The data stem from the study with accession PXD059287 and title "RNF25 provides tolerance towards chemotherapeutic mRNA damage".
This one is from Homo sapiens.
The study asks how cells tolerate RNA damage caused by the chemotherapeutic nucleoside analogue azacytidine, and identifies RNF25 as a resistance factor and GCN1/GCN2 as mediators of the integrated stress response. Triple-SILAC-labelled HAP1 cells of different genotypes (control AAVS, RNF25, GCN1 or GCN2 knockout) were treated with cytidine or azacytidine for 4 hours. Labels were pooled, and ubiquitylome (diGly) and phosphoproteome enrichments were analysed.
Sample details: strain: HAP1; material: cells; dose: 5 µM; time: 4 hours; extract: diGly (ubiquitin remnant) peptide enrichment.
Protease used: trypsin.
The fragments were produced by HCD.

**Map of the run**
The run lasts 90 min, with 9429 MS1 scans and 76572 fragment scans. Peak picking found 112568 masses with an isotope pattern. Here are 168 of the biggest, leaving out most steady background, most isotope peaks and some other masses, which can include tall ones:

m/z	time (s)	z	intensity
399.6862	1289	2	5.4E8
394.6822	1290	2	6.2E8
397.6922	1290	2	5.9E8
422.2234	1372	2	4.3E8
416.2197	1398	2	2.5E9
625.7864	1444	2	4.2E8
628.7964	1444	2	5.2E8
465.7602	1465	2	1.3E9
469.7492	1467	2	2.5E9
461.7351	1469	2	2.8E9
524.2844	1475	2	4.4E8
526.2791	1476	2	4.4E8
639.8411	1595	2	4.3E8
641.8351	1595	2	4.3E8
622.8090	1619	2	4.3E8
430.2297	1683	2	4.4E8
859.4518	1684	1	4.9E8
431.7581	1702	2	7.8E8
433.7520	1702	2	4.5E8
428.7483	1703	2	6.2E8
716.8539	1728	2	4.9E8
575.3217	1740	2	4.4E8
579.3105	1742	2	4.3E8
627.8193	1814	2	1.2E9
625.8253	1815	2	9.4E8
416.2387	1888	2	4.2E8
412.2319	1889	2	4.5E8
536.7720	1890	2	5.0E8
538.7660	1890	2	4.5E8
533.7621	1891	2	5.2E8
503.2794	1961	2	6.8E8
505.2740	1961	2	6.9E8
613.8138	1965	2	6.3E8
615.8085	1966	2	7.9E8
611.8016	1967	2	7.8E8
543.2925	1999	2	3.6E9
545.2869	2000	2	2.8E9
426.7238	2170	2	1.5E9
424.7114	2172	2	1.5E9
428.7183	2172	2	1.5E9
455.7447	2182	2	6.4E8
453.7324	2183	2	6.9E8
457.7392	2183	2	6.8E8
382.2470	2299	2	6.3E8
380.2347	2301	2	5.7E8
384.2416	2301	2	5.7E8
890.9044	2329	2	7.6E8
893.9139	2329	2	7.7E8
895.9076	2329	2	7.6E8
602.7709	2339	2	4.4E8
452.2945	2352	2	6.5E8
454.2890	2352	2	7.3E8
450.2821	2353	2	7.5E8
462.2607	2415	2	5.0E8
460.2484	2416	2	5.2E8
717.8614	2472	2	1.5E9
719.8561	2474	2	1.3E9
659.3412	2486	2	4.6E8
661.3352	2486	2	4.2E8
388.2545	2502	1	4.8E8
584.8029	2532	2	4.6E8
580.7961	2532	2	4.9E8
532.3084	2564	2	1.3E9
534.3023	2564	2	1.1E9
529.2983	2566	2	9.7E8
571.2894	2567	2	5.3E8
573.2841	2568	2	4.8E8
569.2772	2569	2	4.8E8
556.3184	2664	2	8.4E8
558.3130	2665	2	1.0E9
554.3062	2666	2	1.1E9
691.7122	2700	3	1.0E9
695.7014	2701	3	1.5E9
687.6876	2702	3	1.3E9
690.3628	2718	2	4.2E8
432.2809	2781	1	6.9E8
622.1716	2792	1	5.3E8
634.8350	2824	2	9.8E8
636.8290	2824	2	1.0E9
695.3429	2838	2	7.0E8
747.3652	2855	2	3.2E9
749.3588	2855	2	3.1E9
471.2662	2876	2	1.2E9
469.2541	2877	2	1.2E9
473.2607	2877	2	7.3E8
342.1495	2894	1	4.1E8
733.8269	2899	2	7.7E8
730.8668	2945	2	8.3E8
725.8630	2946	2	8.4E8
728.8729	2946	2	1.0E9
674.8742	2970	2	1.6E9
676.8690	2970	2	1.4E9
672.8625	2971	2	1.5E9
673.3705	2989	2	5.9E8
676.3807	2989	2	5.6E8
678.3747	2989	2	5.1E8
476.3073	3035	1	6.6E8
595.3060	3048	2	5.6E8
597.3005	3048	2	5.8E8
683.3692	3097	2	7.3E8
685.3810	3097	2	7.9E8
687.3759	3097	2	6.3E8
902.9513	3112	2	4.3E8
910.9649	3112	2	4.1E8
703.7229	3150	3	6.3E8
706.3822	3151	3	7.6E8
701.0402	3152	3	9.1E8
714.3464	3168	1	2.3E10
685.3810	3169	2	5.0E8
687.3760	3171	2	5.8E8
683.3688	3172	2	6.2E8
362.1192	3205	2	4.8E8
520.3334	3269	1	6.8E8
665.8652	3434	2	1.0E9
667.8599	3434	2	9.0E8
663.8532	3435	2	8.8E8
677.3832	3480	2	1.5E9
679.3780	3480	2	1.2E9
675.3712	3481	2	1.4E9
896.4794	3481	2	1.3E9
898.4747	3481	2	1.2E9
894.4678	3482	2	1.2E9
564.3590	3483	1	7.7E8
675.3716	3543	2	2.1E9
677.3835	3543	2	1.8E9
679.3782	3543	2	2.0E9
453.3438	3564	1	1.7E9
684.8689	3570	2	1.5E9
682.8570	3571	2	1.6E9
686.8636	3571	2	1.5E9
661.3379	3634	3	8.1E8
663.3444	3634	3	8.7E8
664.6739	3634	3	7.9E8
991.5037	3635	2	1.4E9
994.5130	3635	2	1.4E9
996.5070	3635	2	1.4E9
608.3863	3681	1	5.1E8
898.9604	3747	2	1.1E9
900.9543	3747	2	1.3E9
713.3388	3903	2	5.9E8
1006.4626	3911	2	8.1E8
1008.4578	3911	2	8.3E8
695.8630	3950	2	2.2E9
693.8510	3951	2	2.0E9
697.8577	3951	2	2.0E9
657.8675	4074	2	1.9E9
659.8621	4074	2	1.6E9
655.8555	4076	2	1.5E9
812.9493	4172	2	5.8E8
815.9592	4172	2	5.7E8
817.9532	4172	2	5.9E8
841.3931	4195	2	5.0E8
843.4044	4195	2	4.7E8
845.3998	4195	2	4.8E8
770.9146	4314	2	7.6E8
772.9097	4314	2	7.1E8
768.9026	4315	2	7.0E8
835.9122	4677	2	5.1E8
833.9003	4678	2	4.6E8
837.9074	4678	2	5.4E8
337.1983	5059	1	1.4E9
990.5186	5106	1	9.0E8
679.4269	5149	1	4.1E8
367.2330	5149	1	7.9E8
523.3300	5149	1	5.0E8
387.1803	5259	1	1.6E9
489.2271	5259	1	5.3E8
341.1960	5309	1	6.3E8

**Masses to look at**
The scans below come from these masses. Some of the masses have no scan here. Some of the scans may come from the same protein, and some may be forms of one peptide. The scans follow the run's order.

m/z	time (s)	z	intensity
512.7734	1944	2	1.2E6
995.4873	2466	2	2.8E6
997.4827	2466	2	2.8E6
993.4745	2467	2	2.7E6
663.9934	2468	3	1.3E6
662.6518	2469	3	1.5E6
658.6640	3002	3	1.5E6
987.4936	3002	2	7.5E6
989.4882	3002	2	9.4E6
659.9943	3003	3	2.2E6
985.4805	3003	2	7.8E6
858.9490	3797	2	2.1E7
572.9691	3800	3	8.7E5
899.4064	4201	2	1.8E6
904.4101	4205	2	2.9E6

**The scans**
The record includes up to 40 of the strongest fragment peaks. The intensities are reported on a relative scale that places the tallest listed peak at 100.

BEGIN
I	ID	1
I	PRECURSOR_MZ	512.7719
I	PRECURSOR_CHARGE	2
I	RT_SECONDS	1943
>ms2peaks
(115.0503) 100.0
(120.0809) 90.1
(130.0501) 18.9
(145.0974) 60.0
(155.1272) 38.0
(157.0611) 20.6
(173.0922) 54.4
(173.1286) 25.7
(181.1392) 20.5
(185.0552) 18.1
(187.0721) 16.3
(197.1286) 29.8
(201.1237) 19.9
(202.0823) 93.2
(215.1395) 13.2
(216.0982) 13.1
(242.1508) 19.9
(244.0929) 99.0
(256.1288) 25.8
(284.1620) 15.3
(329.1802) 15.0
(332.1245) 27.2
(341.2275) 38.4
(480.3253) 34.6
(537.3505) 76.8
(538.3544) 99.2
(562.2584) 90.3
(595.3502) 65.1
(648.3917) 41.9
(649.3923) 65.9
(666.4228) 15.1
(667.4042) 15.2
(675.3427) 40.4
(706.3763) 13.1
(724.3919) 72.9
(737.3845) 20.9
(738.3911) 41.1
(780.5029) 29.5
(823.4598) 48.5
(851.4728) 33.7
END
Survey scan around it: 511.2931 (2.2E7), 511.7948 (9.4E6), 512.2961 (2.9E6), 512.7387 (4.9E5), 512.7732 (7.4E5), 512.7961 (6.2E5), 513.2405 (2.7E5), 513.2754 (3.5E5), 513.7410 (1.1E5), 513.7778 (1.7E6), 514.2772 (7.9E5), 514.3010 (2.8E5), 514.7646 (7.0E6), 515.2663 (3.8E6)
Likeliest peptide: SNVEDSIVR[+6.0201]
Certainty: 99%
Peaks accounted for: 181.1392 -> y1; 185.0552 -> b2-17; 202.0823 -> b2; 480.3253 -> y4; 595.3502 -> y5; 706.3763 -> y6-18; 724.3919 -> y6; 823.4598 -> y7

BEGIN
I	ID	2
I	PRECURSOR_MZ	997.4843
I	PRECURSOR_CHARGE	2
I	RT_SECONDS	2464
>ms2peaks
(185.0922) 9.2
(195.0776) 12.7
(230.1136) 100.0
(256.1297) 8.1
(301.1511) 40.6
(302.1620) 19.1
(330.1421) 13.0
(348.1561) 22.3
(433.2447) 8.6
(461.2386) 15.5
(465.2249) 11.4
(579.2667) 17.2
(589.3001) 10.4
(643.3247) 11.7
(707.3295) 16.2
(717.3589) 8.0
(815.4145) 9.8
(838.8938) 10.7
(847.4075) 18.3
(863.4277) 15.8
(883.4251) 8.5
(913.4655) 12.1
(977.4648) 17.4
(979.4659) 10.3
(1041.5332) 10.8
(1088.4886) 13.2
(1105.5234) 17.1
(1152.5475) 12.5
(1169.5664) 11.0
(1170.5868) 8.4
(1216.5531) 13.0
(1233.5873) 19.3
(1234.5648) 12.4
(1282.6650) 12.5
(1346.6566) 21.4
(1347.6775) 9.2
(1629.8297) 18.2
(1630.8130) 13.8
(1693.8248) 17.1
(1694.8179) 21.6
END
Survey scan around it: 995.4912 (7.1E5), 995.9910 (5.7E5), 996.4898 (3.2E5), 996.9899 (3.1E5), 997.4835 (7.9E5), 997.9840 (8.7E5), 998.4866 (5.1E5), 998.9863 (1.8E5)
Likeliest peptide: TQAPSYLQQNGVQNYM[+15.9949]K[+8.0142]
Certainty: 99%
Peaks accounted for: 185.0922 -> int PS; 230.1136 -> b2; 256.1297 -> int APS; 301.1511 -> b3; 302.1620 -> y2; 348.1561 -> int PSY; 461.2386 -> int PSYL; 465.2249 -> y3; 579.2667 -> y4; 589.3001 -> int PSYLQ; 707.3295 -> y5; 717.3589 -> int PSYLQQ; 815.4145 -> y14-64^2+; 838.8938 -> y14-17^2+; 847.4075 -> y14^2+; 863.4277 -> y7; 913.4655 -> y8-64; 977.4648 -> y8; 1088.4886 -> y9-17; 1105.5234 -> y9; 1216.5531 -> y10-17; 1233.5873 -> y10; 1282.6650 -> y11-64; 1346.6566 -> y11; 1693.8248 -> y14; 1694.8179 -> y14 M+1

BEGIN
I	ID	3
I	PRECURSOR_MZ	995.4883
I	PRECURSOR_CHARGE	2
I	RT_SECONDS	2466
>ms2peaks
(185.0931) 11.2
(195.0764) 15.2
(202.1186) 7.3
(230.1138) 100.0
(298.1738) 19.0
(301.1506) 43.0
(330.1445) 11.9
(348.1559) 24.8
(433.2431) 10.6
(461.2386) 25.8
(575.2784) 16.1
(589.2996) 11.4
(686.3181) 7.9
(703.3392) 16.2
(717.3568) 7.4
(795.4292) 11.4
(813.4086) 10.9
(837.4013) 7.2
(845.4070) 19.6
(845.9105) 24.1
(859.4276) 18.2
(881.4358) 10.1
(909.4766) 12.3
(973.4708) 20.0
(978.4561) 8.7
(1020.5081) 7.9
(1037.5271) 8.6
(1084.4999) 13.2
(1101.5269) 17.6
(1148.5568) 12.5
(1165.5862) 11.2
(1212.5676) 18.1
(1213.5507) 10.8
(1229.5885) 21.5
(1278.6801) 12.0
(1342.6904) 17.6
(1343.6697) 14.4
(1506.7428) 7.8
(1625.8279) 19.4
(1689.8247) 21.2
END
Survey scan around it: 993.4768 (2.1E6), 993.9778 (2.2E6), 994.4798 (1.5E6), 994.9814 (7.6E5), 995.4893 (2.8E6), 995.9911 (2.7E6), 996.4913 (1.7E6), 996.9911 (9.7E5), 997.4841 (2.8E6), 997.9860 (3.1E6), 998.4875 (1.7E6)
Against scan 2, this peptide measures about 3.99 Da lighter. Shared peaks include scan 2's b2 and b3. Shifted by that mass: scan 2's y2 to 298.1738, y3 to 461.2386, y4 to 575.2784, y5 to 703.3392, y7 to 859.4276.
Likeliest peptide: TQAPSYLQQNGVQNYM[+15.9949]K[+4.0251]
Certainty: 99%
Peaks accounted for: 185.0931 -> int PS; 202.1186 -> a2; 230.1138 -> b2; 298.1738 -> y2; 301.1506 -> b3; 330.1445 -> int PSY-18; 348.1559 -> int PSY; 461.2386 -> y3; 575.2784 -> y4; 589.2996 -> int PSYLQ; 686.3181 -> y5-17; 703.3392 -> y5; 717.3568 -> int PSYLQQ; 795.4292 -> y7-64; 845.4070 -> y14^2+; 845.9105 -> y14^2+ M+1; 859.4276 -> y7; 909.4766 -> y8-64; 973.4708 -> y8; 1037.5271 -> y9-64; 1084.4999 -> y9-17; 1101.5269 -> y9; 1165.5862 -> y10-64; 1212.5676 -> y10-17; 1229.5885 -> y10; 1278.6801 -> y11-64; 1625.8279 -> y14-64; 1689.8247 -> y14

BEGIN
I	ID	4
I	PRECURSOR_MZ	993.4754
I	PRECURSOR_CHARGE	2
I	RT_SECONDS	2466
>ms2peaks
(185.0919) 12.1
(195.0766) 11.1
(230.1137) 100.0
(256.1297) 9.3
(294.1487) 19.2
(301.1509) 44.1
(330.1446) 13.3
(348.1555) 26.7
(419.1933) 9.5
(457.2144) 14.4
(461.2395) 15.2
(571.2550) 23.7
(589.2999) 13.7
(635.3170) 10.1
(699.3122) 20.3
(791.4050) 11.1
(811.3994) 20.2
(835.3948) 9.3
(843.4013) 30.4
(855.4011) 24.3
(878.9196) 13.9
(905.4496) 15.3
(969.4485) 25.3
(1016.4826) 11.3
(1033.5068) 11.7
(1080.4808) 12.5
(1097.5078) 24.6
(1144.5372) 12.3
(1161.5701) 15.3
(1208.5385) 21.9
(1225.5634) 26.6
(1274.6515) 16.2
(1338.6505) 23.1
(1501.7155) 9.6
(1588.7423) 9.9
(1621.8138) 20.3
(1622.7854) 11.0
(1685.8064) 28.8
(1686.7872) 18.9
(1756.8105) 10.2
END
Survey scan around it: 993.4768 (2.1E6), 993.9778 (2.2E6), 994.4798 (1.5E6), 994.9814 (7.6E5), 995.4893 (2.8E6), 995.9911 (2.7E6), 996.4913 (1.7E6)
Compared with scan 3, this peptide measures about 4.03 Da lighter. The peaks in common include that scan's b2 and b3. Shifted by that mass: that scan's y2 to 294.1487, y3 to 457.2144, y4 to 571.2550, y5 to 699.3122, y7 to 855.4011.
Likeliest peptide: TQAPSYLQQNGVQNYM[+15.9949]K
Certainty: 99%
Peaks accounted for: 185.0919 -> int PS; 230.1137 -> b2; 256.1297 -> int APS; 294.1487 -> y2; 301.1509 -> b3; 330.1446 -> int PSY-18; 348.1555 -> int PSY; 419.1933 -> int APSY; 457.2144 -> y3; 461.2395 -> int PSYL; 571.2550 -> y4; 589.2999 -> int PSYLQ; 635.3170 -> y5-64; 699.3122 -> y5; 791.4050 -> y7-64; 811.3994 -> y14-64^2+; 843.4013 -> y14^2+; 855.4011 -> y7; 878.9196 -> y15^2+; 905.4496 -> y8-64; 969.4485 -> y8; 1033.5068 -> y9-64; 1080.4808 -> y9-17; 1097.5078 -> y9; 1161.5701 -> y10-64; 1208.5385 -> y10-17; 1225.5634 -> y10; 1274.6515 -> y11-64; 1338.6505 -> y11; 1501.7155 -> y12; 1588.7423 -> y13; 1685.8064 -> y14

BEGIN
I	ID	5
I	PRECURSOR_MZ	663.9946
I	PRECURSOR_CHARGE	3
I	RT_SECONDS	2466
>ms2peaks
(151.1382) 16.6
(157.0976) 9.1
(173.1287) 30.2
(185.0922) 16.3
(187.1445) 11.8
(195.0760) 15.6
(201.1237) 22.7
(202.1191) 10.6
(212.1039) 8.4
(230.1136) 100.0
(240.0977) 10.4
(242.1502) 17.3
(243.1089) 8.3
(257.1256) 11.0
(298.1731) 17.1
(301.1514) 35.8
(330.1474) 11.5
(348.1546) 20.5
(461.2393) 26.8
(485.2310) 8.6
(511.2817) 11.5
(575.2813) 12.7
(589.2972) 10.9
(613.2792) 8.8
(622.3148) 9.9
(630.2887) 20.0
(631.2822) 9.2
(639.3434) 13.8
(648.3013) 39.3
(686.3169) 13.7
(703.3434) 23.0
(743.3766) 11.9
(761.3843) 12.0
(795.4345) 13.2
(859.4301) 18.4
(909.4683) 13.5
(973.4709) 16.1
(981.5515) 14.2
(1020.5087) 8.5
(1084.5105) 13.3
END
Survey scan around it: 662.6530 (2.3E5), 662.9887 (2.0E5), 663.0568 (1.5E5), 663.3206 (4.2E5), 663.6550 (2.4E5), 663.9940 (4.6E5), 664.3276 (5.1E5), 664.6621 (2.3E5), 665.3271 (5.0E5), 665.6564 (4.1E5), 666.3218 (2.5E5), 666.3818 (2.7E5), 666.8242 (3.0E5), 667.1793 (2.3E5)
The same neutral mass as scan 3, in a different charge state and at about the same time. The peaks in common include scan 3's b2, b3, y2, y3, y4, y5, y7 and y8.
Likeliest peptide: TQAPSYLQQNGVQNYM[+15.9949]K[+4.0251]
Certainty: 99%
Peaks accounted for: 151.1382 -> y1; 157.0976 -> int GV; 185.0922 -> int PS; 202.1191 -> a2; 212.1039 -> b2-18; 230.1136 -> b2; 242.1502 -> int LQ; 243.1089 -> int QN; 257.1256 -> int QQ; 298.1731 -> y2; 301.1514 -> b3; 330.1474 -> int PSY-18; 348.1546 -> int PSY; 461.2393 -> y3; 485.2310 -> b5; 511.2817 -> y4-64; 575.2813 -> y4; 589.2972 -> int PSYLQ; 630.2887 -> b6-18; 639.3434 -> y5-64; 648.3013 -> b6; 686.3169 -> y5-17; 703.3434 -> y5; 743.3766 -> b7-18; 761.3843 -> b7; 795.4345 -> y7-64; 859.4301 -> y7; 973.4709 -> y8; 1084.5105 -> y9-17

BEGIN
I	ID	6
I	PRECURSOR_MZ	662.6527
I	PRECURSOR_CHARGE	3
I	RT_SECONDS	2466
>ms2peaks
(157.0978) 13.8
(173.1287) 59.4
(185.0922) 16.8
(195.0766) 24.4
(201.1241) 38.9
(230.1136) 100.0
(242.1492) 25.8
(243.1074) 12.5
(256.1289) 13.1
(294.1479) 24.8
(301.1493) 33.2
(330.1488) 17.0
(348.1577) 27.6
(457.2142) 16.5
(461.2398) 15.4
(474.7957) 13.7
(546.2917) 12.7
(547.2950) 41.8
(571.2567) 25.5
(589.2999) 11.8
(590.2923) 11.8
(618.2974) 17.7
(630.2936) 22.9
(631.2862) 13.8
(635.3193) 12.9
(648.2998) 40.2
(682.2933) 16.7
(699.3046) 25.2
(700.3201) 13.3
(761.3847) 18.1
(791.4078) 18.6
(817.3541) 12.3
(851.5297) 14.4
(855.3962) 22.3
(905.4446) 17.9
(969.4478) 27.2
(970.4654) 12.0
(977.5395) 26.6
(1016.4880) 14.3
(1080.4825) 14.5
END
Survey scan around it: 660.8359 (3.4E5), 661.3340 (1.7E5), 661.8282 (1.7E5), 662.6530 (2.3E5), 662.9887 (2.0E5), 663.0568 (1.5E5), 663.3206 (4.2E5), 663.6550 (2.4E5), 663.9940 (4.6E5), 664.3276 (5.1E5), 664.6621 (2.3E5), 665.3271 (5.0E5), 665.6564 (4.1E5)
Same neutral mass as scan 4, in a different charge state and at about the same time. The peaks in common include scan 4's b2, b3, y2, y3, y4, y5, y7 and y8.
Likeliest peptide: TQAPSYLQQNGVQNYM[+15.9949]K
Certainty: 99%
Peaks accounted for: 157.0978 -> int GV; 185.0922 -> int PS; 230.1136 -> b2; 242.1492 -> int LQ; 243.1074 -> int QN; 256.1289 -> int APS; 294.1479 -> y2; 301.1493 -> b3; 348.1577 -> int PSY; 457.2142 -> y3; 461.2398 -> int PSYL; 571.2567 -> y4; 589.2999 -> int PSYLQ; 630.2936 -> b6-18; 635.3193 -> y5-64; 648.2998 -> b6; 682.2933 -> y5-17; 699.3046 -> y5; 761.3847 -> b7; 791.4078 -> y7-64; 855.3962 -> y7; 905.4446 -> y8-64; 969.4478 -> y8; 1080.4825 -> y9-17

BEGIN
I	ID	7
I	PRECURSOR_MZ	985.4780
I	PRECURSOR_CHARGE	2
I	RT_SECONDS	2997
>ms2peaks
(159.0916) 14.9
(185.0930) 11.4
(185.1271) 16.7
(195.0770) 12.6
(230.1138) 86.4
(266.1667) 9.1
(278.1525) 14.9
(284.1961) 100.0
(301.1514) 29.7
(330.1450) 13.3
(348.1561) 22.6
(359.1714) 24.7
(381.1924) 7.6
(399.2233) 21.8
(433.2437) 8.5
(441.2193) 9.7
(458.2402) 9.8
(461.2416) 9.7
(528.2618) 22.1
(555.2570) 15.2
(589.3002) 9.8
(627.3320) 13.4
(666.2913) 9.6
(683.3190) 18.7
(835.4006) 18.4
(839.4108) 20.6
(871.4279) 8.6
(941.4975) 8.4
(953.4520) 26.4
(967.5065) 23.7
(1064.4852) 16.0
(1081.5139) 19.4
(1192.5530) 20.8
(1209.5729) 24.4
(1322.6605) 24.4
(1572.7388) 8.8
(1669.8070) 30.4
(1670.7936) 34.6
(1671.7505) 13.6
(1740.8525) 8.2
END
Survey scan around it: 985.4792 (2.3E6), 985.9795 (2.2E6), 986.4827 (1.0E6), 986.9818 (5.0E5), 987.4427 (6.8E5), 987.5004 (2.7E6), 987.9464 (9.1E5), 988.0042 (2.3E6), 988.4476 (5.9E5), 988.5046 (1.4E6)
Against scan 4, the neutral mass is about 15.99 Da lighter. The peaks in common include scan 4's b2 and b3. Shifted by that mass: that scan's y2 to 278.1525, y3 to 441.2193, y4 to 555.2570, y5 to 683.3190, y7 to 839.4108.
Likeliest peptide: TQAPSYLQQNGVQNYMK
Certainty: 99%
Peaks accounted for: 185.0930 -> int PS; 230.1138 -> b2; 278.1525 -> y2; 301.1514 -> b3; 330.1450 -> int PSY-18; 348.1561 -> int PSY; 441.2193 -> y3; 461.2416 -> int PSYL; 555.2570 -> y4; 589.3002 -> int PSYLQ; 666.2913 -> y5-17; 683.3190 -> y5; 835.4006 -> y14^2+; 839.4108 -> y7; 871.4279 -> b8-18; 953.4520 -> y8; 1064.4852 -> y9-17; 1081.5139 -> y9; 1192.5530 -> y10-17; 1209.5729 -> y10; 1322.6605 -> y11; 1572.7388 -> y13; 1669.8070 -> y14; 1740.8525 -> y15

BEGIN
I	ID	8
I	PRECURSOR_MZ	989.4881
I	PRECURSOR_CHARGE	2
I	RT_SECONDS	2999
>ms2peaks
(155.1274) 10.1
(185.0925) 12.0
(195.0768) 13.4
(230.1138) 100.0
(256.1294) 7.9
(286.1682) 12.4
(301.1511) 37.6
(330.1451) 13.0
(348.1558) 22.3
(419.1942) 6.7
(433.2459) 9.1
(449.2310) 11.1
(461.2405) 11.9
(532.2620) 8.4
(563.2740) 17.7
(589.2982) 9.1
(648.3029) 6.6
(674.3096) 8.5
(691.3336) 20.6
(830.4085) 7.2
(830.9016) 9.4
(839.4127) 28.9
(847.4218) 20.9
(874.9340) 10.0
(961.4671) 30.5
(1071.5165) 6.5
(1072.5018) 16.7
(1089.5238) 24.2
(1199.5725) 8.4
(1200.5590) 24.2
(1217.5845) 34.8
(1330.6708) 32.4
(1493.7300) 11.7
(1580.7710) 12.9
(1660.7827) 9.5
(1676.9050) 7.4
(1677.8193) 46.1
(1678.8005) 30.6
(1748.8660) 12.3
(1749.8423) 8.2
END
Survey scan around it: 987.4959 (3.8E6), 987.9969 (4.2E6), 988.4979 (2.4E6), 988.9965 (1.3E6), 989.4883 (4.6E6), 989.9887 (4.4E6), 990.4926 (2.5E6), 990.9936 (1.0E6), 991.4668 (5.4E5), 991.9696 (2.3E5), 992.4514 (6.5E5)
Compared with scan 7, the neutral mass is about 8.02 Da heavier. Recurring here: scan 7's b2 and b3. Shifted by that mass: scan 7's y2 to 286.1682, y3 to 449.2310, y4 to 563.2740, y5 to 691.3336, y7 to 847.4218.
Likeliest peptide: TQAPSYLQQNGVQNYMK[+8.0142]
Certainty: 99%
Peaks accounted for: 155.1274 -> y1; 185.0925 -> int PS; 230.1138 -> b2; 256.1294 -> int APS; 286.1682 -> y2; 301.1511 -> b3; 330.1451 -> int PSY-18; 348.1558 -> int PSY; 419.1942 -> int APSY; 449.2310 -> y3; 461.2405 -> int PSYL; 563.2740 -> y4; 589.2982 -> int PSYLQ; 648.3029 -> b6; 674.3096 -> y5-17; 691.3336 -> y5; 830.9016 -> y14-17^2+; 839.4127 -> y14^2+; 847.4218 -> y7; 874.9340 -> y15^2+; 961.4671 -> y8; 1072.5018 -> y9-17; 1089.5238 -> y9; 1200.5590 -> y10-17; 1217.5845 -> y10; 1330.6708 -> y11; 1493.7300 -> y12; 1580.7710 -> y13; 1660.7827 -> y14-17; 1677.8193 -> y14; 1748.8660 -> y15

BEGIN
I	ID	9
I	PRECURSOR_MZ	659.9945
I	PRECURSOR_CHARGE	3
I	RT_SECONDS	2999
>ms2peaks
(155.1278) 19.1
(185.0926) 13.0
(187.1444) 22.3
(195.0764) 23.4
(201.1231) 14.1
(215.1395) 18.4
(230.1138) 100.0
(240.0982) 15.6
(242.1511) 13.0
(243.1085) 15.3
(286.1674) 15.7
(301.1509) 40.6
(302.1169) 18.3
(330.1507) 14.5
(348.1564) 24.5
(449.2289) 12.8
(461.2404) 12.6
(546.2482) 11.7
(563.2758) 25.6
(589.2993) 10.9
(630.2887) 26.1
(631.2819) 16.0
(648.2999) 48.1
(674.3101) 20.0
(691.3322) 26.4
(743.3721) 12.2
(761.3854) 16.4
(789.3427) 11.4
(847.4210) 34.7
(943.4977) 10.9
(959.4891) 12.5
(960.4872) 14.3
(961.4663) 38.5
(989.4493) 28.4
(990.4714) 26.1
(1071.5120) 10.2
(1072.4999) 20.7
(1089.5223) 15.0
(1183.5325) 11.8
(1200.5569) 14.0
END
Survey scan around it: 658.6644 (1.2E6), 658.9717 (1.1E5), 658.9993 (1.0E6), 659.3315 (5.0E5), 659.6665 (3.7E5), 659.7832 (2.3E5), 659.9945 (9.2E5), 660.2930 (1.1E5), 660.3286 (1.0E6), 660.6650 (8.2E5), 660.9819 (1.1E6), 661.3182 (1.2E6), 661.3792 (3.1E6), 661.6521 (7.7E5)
The same neutral mass as scan 8, at another charge and at about the same time. Recurring here: scan 8's y1, y2, y3, y4, y5, y7, y8 and y9.
Likeliest peptide: TQAPSYLQQNGVQNYMK[+8.0142]
Certainty: 99%
Peaks accounted for: 155.1278 -> y1; 185.0926 -> int PS; 230.1138 -> b2; 242.1511 -> int LQ; 243.1085 -> int QN; 286.1674 -> y2; 301.1509 -> b3; 348.1564 -> int PSY; 449.2289 -> y3; 461.2404 -> int PSYL; 546.2482 -> y4-17; 563.2758 -> y4; 589.2993 -> int PSYLQ; 630.2887 -> b6-18; 648.2999 -> b6; 674.3101 -> y5-17; 691.3322 -> y5; 743.3721 -> b7-18; 761.3854 -> b7; 847.4210 -> y7; 961.4663 -> y8; 1072.4999 -> y9-17; 1089.5223 -> y9; 1200.5569 -> y10-17

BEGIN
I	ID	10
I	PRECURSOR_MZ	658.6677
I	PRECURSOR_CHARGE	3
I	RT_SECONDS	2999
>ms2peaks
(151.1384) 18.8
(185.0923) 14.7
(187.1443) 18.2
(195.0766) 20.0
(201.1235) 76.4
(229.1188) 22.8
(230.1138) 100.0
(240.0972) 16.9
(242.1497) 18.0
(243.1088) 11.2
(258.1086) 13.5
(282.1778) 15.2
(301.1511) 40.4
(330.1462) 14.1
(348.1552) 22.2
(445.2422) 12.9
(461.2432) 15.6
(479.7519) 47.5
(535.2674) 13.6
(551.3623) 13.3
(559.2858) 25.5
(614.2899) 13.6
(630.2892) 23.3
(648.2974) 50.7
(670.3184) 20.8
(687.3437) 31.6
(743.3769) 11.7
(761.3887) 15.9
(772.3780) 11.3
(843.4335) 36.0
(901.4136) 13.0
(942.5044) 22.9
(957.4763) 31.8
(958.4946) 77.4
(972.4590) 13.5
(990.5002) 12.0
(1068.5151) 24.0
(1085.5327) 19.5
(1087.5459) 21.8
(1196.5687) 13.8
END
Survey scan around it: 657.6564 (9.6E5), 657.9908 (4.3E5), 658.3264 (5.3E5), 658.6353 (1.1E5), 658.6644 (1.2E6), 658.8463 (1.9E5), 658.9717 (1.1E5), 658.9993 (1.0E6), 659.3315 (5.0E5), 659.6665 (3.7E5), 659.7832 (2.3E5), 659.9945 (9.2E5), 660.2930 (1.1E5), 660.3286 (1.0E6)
Against scan 7, the neutral mass is about 4.04 Da heavier. Shared peaks include that scan's b2 and b3. Moved by the same mass: that scan's y4 to 559.2858, y5 to 687.3437, y7 to 843.4335, y8 to 957.4763, y9 to 1085.5327.
Likeliest peptide: TQAPSYLQQNGVQNYMK[+4.0251]
Certainty: 90%
Peaks accounted for: 151.1384 -> y1; 185.0923 -> int PS; 230.1138 -> b2; 242.1497 -> int LQ; 243.1088 -> int QN; 282.1778 -> y2; 301.1511 -> b3; 330.1462 -> int PSY-18; 348.1552 -> int PSY; 445.2422 -> y3; 461.2432 -> int PSYL; 559.2858 -> y4; 630.2892 -> b6-18; 648.2974 -> b6; 670.3184 -> y5-17; 687.3437 -> y5; 743.3769 -> b7-18; 761.3887 -> b7; 843.4335 -> y7; 957.4763 -> y8; 1068.5151 -> y9-17; 1085.5327 -> y9; 1196.5687 -> y10-17

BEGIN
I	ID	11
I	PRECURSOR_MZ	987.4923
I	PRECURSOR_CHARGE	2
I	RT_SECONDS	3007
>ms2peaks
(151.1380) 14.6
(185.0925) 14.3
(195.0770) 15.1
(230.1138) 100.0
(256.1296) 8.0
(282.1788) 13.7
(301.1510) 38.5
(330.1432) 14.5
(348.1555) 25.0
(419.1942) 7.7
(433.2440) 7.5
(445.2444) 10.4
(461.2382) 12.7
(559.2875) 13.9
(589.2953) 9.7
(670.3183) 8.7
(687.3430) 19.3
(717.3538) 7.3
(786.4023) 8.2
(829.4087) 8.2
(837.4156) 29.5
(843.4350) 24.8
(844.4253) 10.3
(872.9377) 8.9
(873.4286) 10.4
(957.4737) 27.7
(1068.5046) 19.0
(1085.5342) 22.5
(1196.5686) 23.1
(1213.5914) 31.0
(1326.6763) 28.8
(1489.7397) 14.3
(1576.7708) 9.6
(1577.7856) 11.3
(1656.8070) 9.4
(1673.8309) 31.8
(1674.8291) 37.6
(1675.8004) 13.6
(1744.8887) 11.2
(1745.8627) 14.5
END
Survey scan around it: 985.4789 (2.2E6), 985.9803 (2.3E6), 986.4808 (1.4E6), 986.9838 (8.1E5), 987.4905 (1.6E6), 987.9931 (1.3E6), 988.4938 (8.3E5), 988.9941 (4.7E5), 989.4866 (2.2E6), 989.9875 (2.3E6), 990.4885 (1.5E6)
Same neutral mass as scan 10, in a different charge state and at about the same time. Shared peaks include scan 10's y1, y2, y3, y4, y5, y7, y8 and y9.
Likeliest peptide: TQAPSYLQQNGVQNYMK[+4.0251]
Certainty: 99%
Peaks accounted for: 151.1380 -> y1; 185.0925 -> int PS; 230.1138 -> b2; 256.1296 -> int APS; 282.1788 -> y2; 301.1510 -> b3; 330.1432 -> int PSY-18; 348.1555 -> int PSY; 419.1942 -> int APSY; 445.2444 -> y3; 461.2382 -> int PSYL; 559.2875 -> y4; 589.2953 -> int PSYLQ; 670.3183 -> y5-17; 687.3430 -> y5; 717.3538 -> int PSYLQQ; 837.4156 -> y14^2+; 843.4350 -> y7; 872.9377 -> y15^2+; 957.4737 -> y8; 1068.5046 -> y9-17; 1085.5342 -> y9; 1196.5686 -> y10-17; 1213.5914 -> y10; 1326.6763 -> y11; 1489.7397 -> y12; 1576.7708 -> y13; 1577.7856 -> y13 M+1; 1656.8070 -> y14-17; 1673.8309 -> y14; 1674.8291 -> y14 M+1

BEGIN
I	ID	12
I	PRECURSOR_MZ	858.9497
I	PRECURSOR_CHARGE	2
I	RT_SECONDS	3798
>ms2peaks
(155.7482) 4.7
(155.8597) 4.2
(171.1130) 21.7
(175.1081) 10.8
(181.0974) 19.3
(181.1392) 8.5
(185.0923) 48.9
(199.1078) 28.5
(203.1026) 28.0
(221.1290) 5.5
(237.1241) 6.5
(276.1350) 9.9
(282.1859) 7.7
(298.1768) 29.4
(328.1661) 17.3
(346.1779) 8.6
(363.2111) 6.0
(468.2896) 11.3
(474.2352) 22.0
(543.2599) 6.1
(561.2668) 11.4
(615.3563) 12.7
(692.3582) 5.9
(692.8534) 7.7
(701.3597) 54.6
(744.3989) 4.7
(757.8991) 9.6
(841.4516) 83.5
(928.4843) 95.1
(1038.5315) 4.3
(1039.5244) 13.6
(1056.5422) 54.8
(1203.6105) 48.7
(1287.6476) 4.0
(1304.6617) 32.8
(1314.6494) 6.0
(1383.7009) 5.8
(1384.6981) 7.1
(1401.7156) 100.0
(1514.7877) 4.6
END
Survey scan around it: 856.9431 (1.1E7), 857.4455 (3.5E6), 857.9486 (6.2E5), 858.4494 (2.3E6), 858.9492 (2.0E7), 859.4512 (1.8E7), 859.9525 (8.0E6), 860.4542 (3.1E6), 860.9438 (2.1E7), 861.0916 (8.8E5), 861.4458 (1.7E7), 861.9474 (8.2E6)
Likeliest peptide: TTLPTFQSPEFSVTR[+6.0201]
Certainty: 99%
Peaks accounted for: 171.1130 -> int PT-28; 175.1081 -> a2; 181.0974 -> int PT-18; 181.1392 -> y1; 185.0923 -> b2-18; 199.1078 -> int PT; 203.1026 -> b2; 276.1350 -> int FQ; 282.1859 -> y2; 298.1768 -> b3-18; 328.1661 -> int PTF-18; 346.1779 -> int PTF; 468.2896 -> y4; 474.2352 -> int PTFQ; 561.2668 -> int PTFQS; 615.3563 -> y5; 692.3582 -> y12-18^2+; 692.8534 -> y12-18^2+ M+1; 701.3597 -> y12^2+; 744.3989 -> y6; 757.8991 -> y13^2+; 841.4516 -> y7; 928.4843 -> y8; 1038.5315 -> y9-18; 1039.5244 -> y9-17; 1056.5422 -> y9; 1203.6105 -> y10; 1304.6617 -> y11; 1383.7009 -> y12-18; 1384.6981 -> y12-18 M+1; 1401.7156 -> y12; 1514.7877 -> y13

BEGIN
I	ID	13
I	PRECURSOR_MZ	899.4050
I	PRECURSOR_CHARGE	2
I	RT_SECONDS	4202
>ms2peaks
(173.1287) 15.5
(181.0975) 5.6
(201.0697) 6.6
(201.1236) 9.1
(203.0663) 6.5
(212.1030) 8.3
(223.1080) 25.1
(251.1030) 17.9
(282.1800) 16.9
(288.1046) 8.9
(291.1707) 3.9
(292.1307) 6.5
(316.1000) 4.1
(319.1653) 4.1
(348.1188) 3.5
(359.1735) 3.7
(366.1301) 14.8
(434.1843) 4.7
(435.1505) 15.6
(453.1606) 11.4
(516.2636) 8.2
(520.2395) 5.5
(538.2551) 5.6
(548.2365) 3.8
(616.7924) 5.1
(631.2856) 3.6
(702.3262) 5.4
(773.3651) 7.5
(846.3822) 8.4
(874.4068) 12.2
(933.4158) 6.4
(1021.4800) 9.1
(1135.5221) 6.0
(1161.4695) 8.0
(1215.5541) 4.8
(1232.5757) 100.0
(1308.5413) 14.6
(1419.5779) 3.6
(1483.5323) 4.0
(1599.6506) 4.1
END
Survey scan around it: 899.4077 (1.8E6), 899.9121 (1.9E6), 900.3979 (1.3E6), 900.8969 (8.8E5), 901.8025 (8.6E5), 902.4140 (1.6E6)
Likeliest peptide: SYDSLPNFTAADC[+125.0477]LR
Certainty: 90%
Peaks accounted for: 173.1287 -> int SL-28; 201.1236 -> int SL; 203.0663 -> int DS; 212.1030 -> int PN; 223.1080 -> a2; 251.1030 -> b2; 348.1188 -> b3-18; 359.1735 -> int PNF; 366.1301 -> b3; 435.1505 -> b4-18; 453.1606 -> b4; 516.2636 -> y3; 548.2365 -> b5-18; 616.7924 -> y10^2+; 631.2856 -> y4; 702.3262 -> y5; 773.3651 -> y6; 874.4068 -> y7; 1021.4800 -> y8; 1135.5221 -> y9; 1215.5541 -> y10-17; 1232.5757 -> y10

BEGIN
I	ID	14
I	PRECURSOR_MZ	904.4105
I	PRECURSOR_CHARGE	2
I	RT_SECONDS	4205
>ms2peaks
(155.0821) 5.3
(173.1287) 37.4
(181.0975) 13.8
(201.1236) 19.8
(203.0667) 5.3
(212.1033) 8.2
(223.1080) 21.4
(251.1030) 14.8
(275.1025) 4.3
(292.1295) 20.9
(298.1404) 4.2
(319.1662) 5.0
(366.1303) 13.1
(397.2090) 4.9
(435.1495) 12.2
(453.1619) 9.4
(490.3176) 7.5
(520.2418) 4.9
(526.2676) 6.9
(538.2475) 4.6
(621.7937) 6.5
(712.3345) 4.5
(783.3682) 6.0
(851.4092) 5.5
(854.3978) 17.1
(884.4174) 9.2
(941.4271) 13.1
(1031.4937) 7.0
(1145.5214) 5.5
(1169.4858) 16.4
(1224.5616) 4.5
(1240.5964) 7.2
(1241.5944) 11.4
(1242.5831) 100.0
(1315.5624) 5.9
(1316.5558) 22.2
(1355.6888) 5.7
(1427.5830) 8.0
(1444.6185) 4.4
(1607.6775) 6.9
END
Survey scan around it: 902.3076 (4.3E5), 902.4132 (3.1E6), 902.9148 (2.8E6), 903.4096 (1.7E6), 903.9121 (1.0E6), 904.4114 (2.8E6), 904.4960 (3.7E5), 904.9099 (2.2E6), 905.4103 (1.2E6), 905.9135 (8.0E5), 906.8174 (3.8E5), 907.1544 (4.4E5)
Against scan 13, this peptide measures about 10.01 Da heavier. Recurring here: that scan's b2, b3 and b4. Shifted by that mass: that scan's y3 to 526.2676, y5 to 712.3345, y6 to 783.3682, y7 to 884.4174, y8 to 1031.4937.
Likeliest peptide: SYDSLPNFTAADC[+125.0477]LR[+10.0083]
Certainty: 90%
Peaks accounted for: 173.1287 -> int SL-28; 201.1236 -> int SL; 203.0667 -> int DS; 212.1033 -> int PN; 223.1080 -> a2; 251.1030 -> b2; 366.1303 -> b3; 435.1495 -> b4-18; 453.1619 -> b4; 526.2676 -> y3; 621.7937 -> y10^2+; 712.3345 -> y5; 783.3682 -> y6; 884.4174 -> y7; 1031.4937 -> y8; 1145.5214 -> y9; 1224.5616 -> y10-18; 1242.5831 -> y10

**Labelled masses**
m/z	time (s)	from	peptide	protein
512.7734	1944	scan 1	SNVEDSIVR[+6.0201]	CUL5
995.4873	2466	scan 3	TQAPSYLQQNGVQNYM[+15.9949]K[+4.0251]	CUL5
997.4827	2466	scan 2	TQAPSYLQQNGVQNYM[+15.9949]K[+8.0142]	CUL5
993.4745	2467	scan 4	TQAPSYLQQNGVQNYM[+15.9949]K	CUL5
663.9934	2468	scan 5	TQAPSYLQQNGVQNYM[+15.9949]K[+4.0251]	CUL5
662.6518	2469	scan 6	TQAPSYLQQNGVQNYM[+15.9949]K	CUL5
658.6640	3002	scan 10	TQAPSYLQQNGVQNYMK[+4.0251]	CUL5
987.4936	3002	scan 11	TQAPSYLQQNGVQNYMK[+4.0251]	CUL5
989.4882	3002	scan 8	TQAPSYLQQNGVQNYMK[+8.0142]	CUL5
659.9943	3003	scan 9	TQAPSYLQQNGVQNYMK[+8.0142]	CUL5
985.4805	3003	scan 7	TQAPSYLQQNGVQNYMK	CUL5
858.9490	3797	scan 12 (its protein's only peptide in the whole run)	TTLPTFQSPEFSVTR[+6.0201]	SNX5 (rests on one peptide)
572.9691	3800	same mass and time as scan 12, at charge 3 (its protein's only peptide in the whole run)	TTLPTFQSPEFSVTR[+6.0201]	SNX5 (rests on one peptide)
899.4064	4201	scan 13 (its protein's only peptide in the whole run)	SYDSLPNFTAADC[+125.0477]LR	FAM91A1 (rests on one peptide)
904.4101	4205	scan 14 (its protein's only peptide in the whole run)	SYDSLPNFTAADC[+125.0477]LR[+10.0083]	FAM91A1 (rests on one peptide)

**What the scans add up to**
- Scans 1, 2, 3, 4, 5, 6, 7, 8, 9, 10 and 11: 2 peptides of Cullin-5 (CUL5, Q93034). These scans cover residues 128-136 and 216-232 of its 780 residues.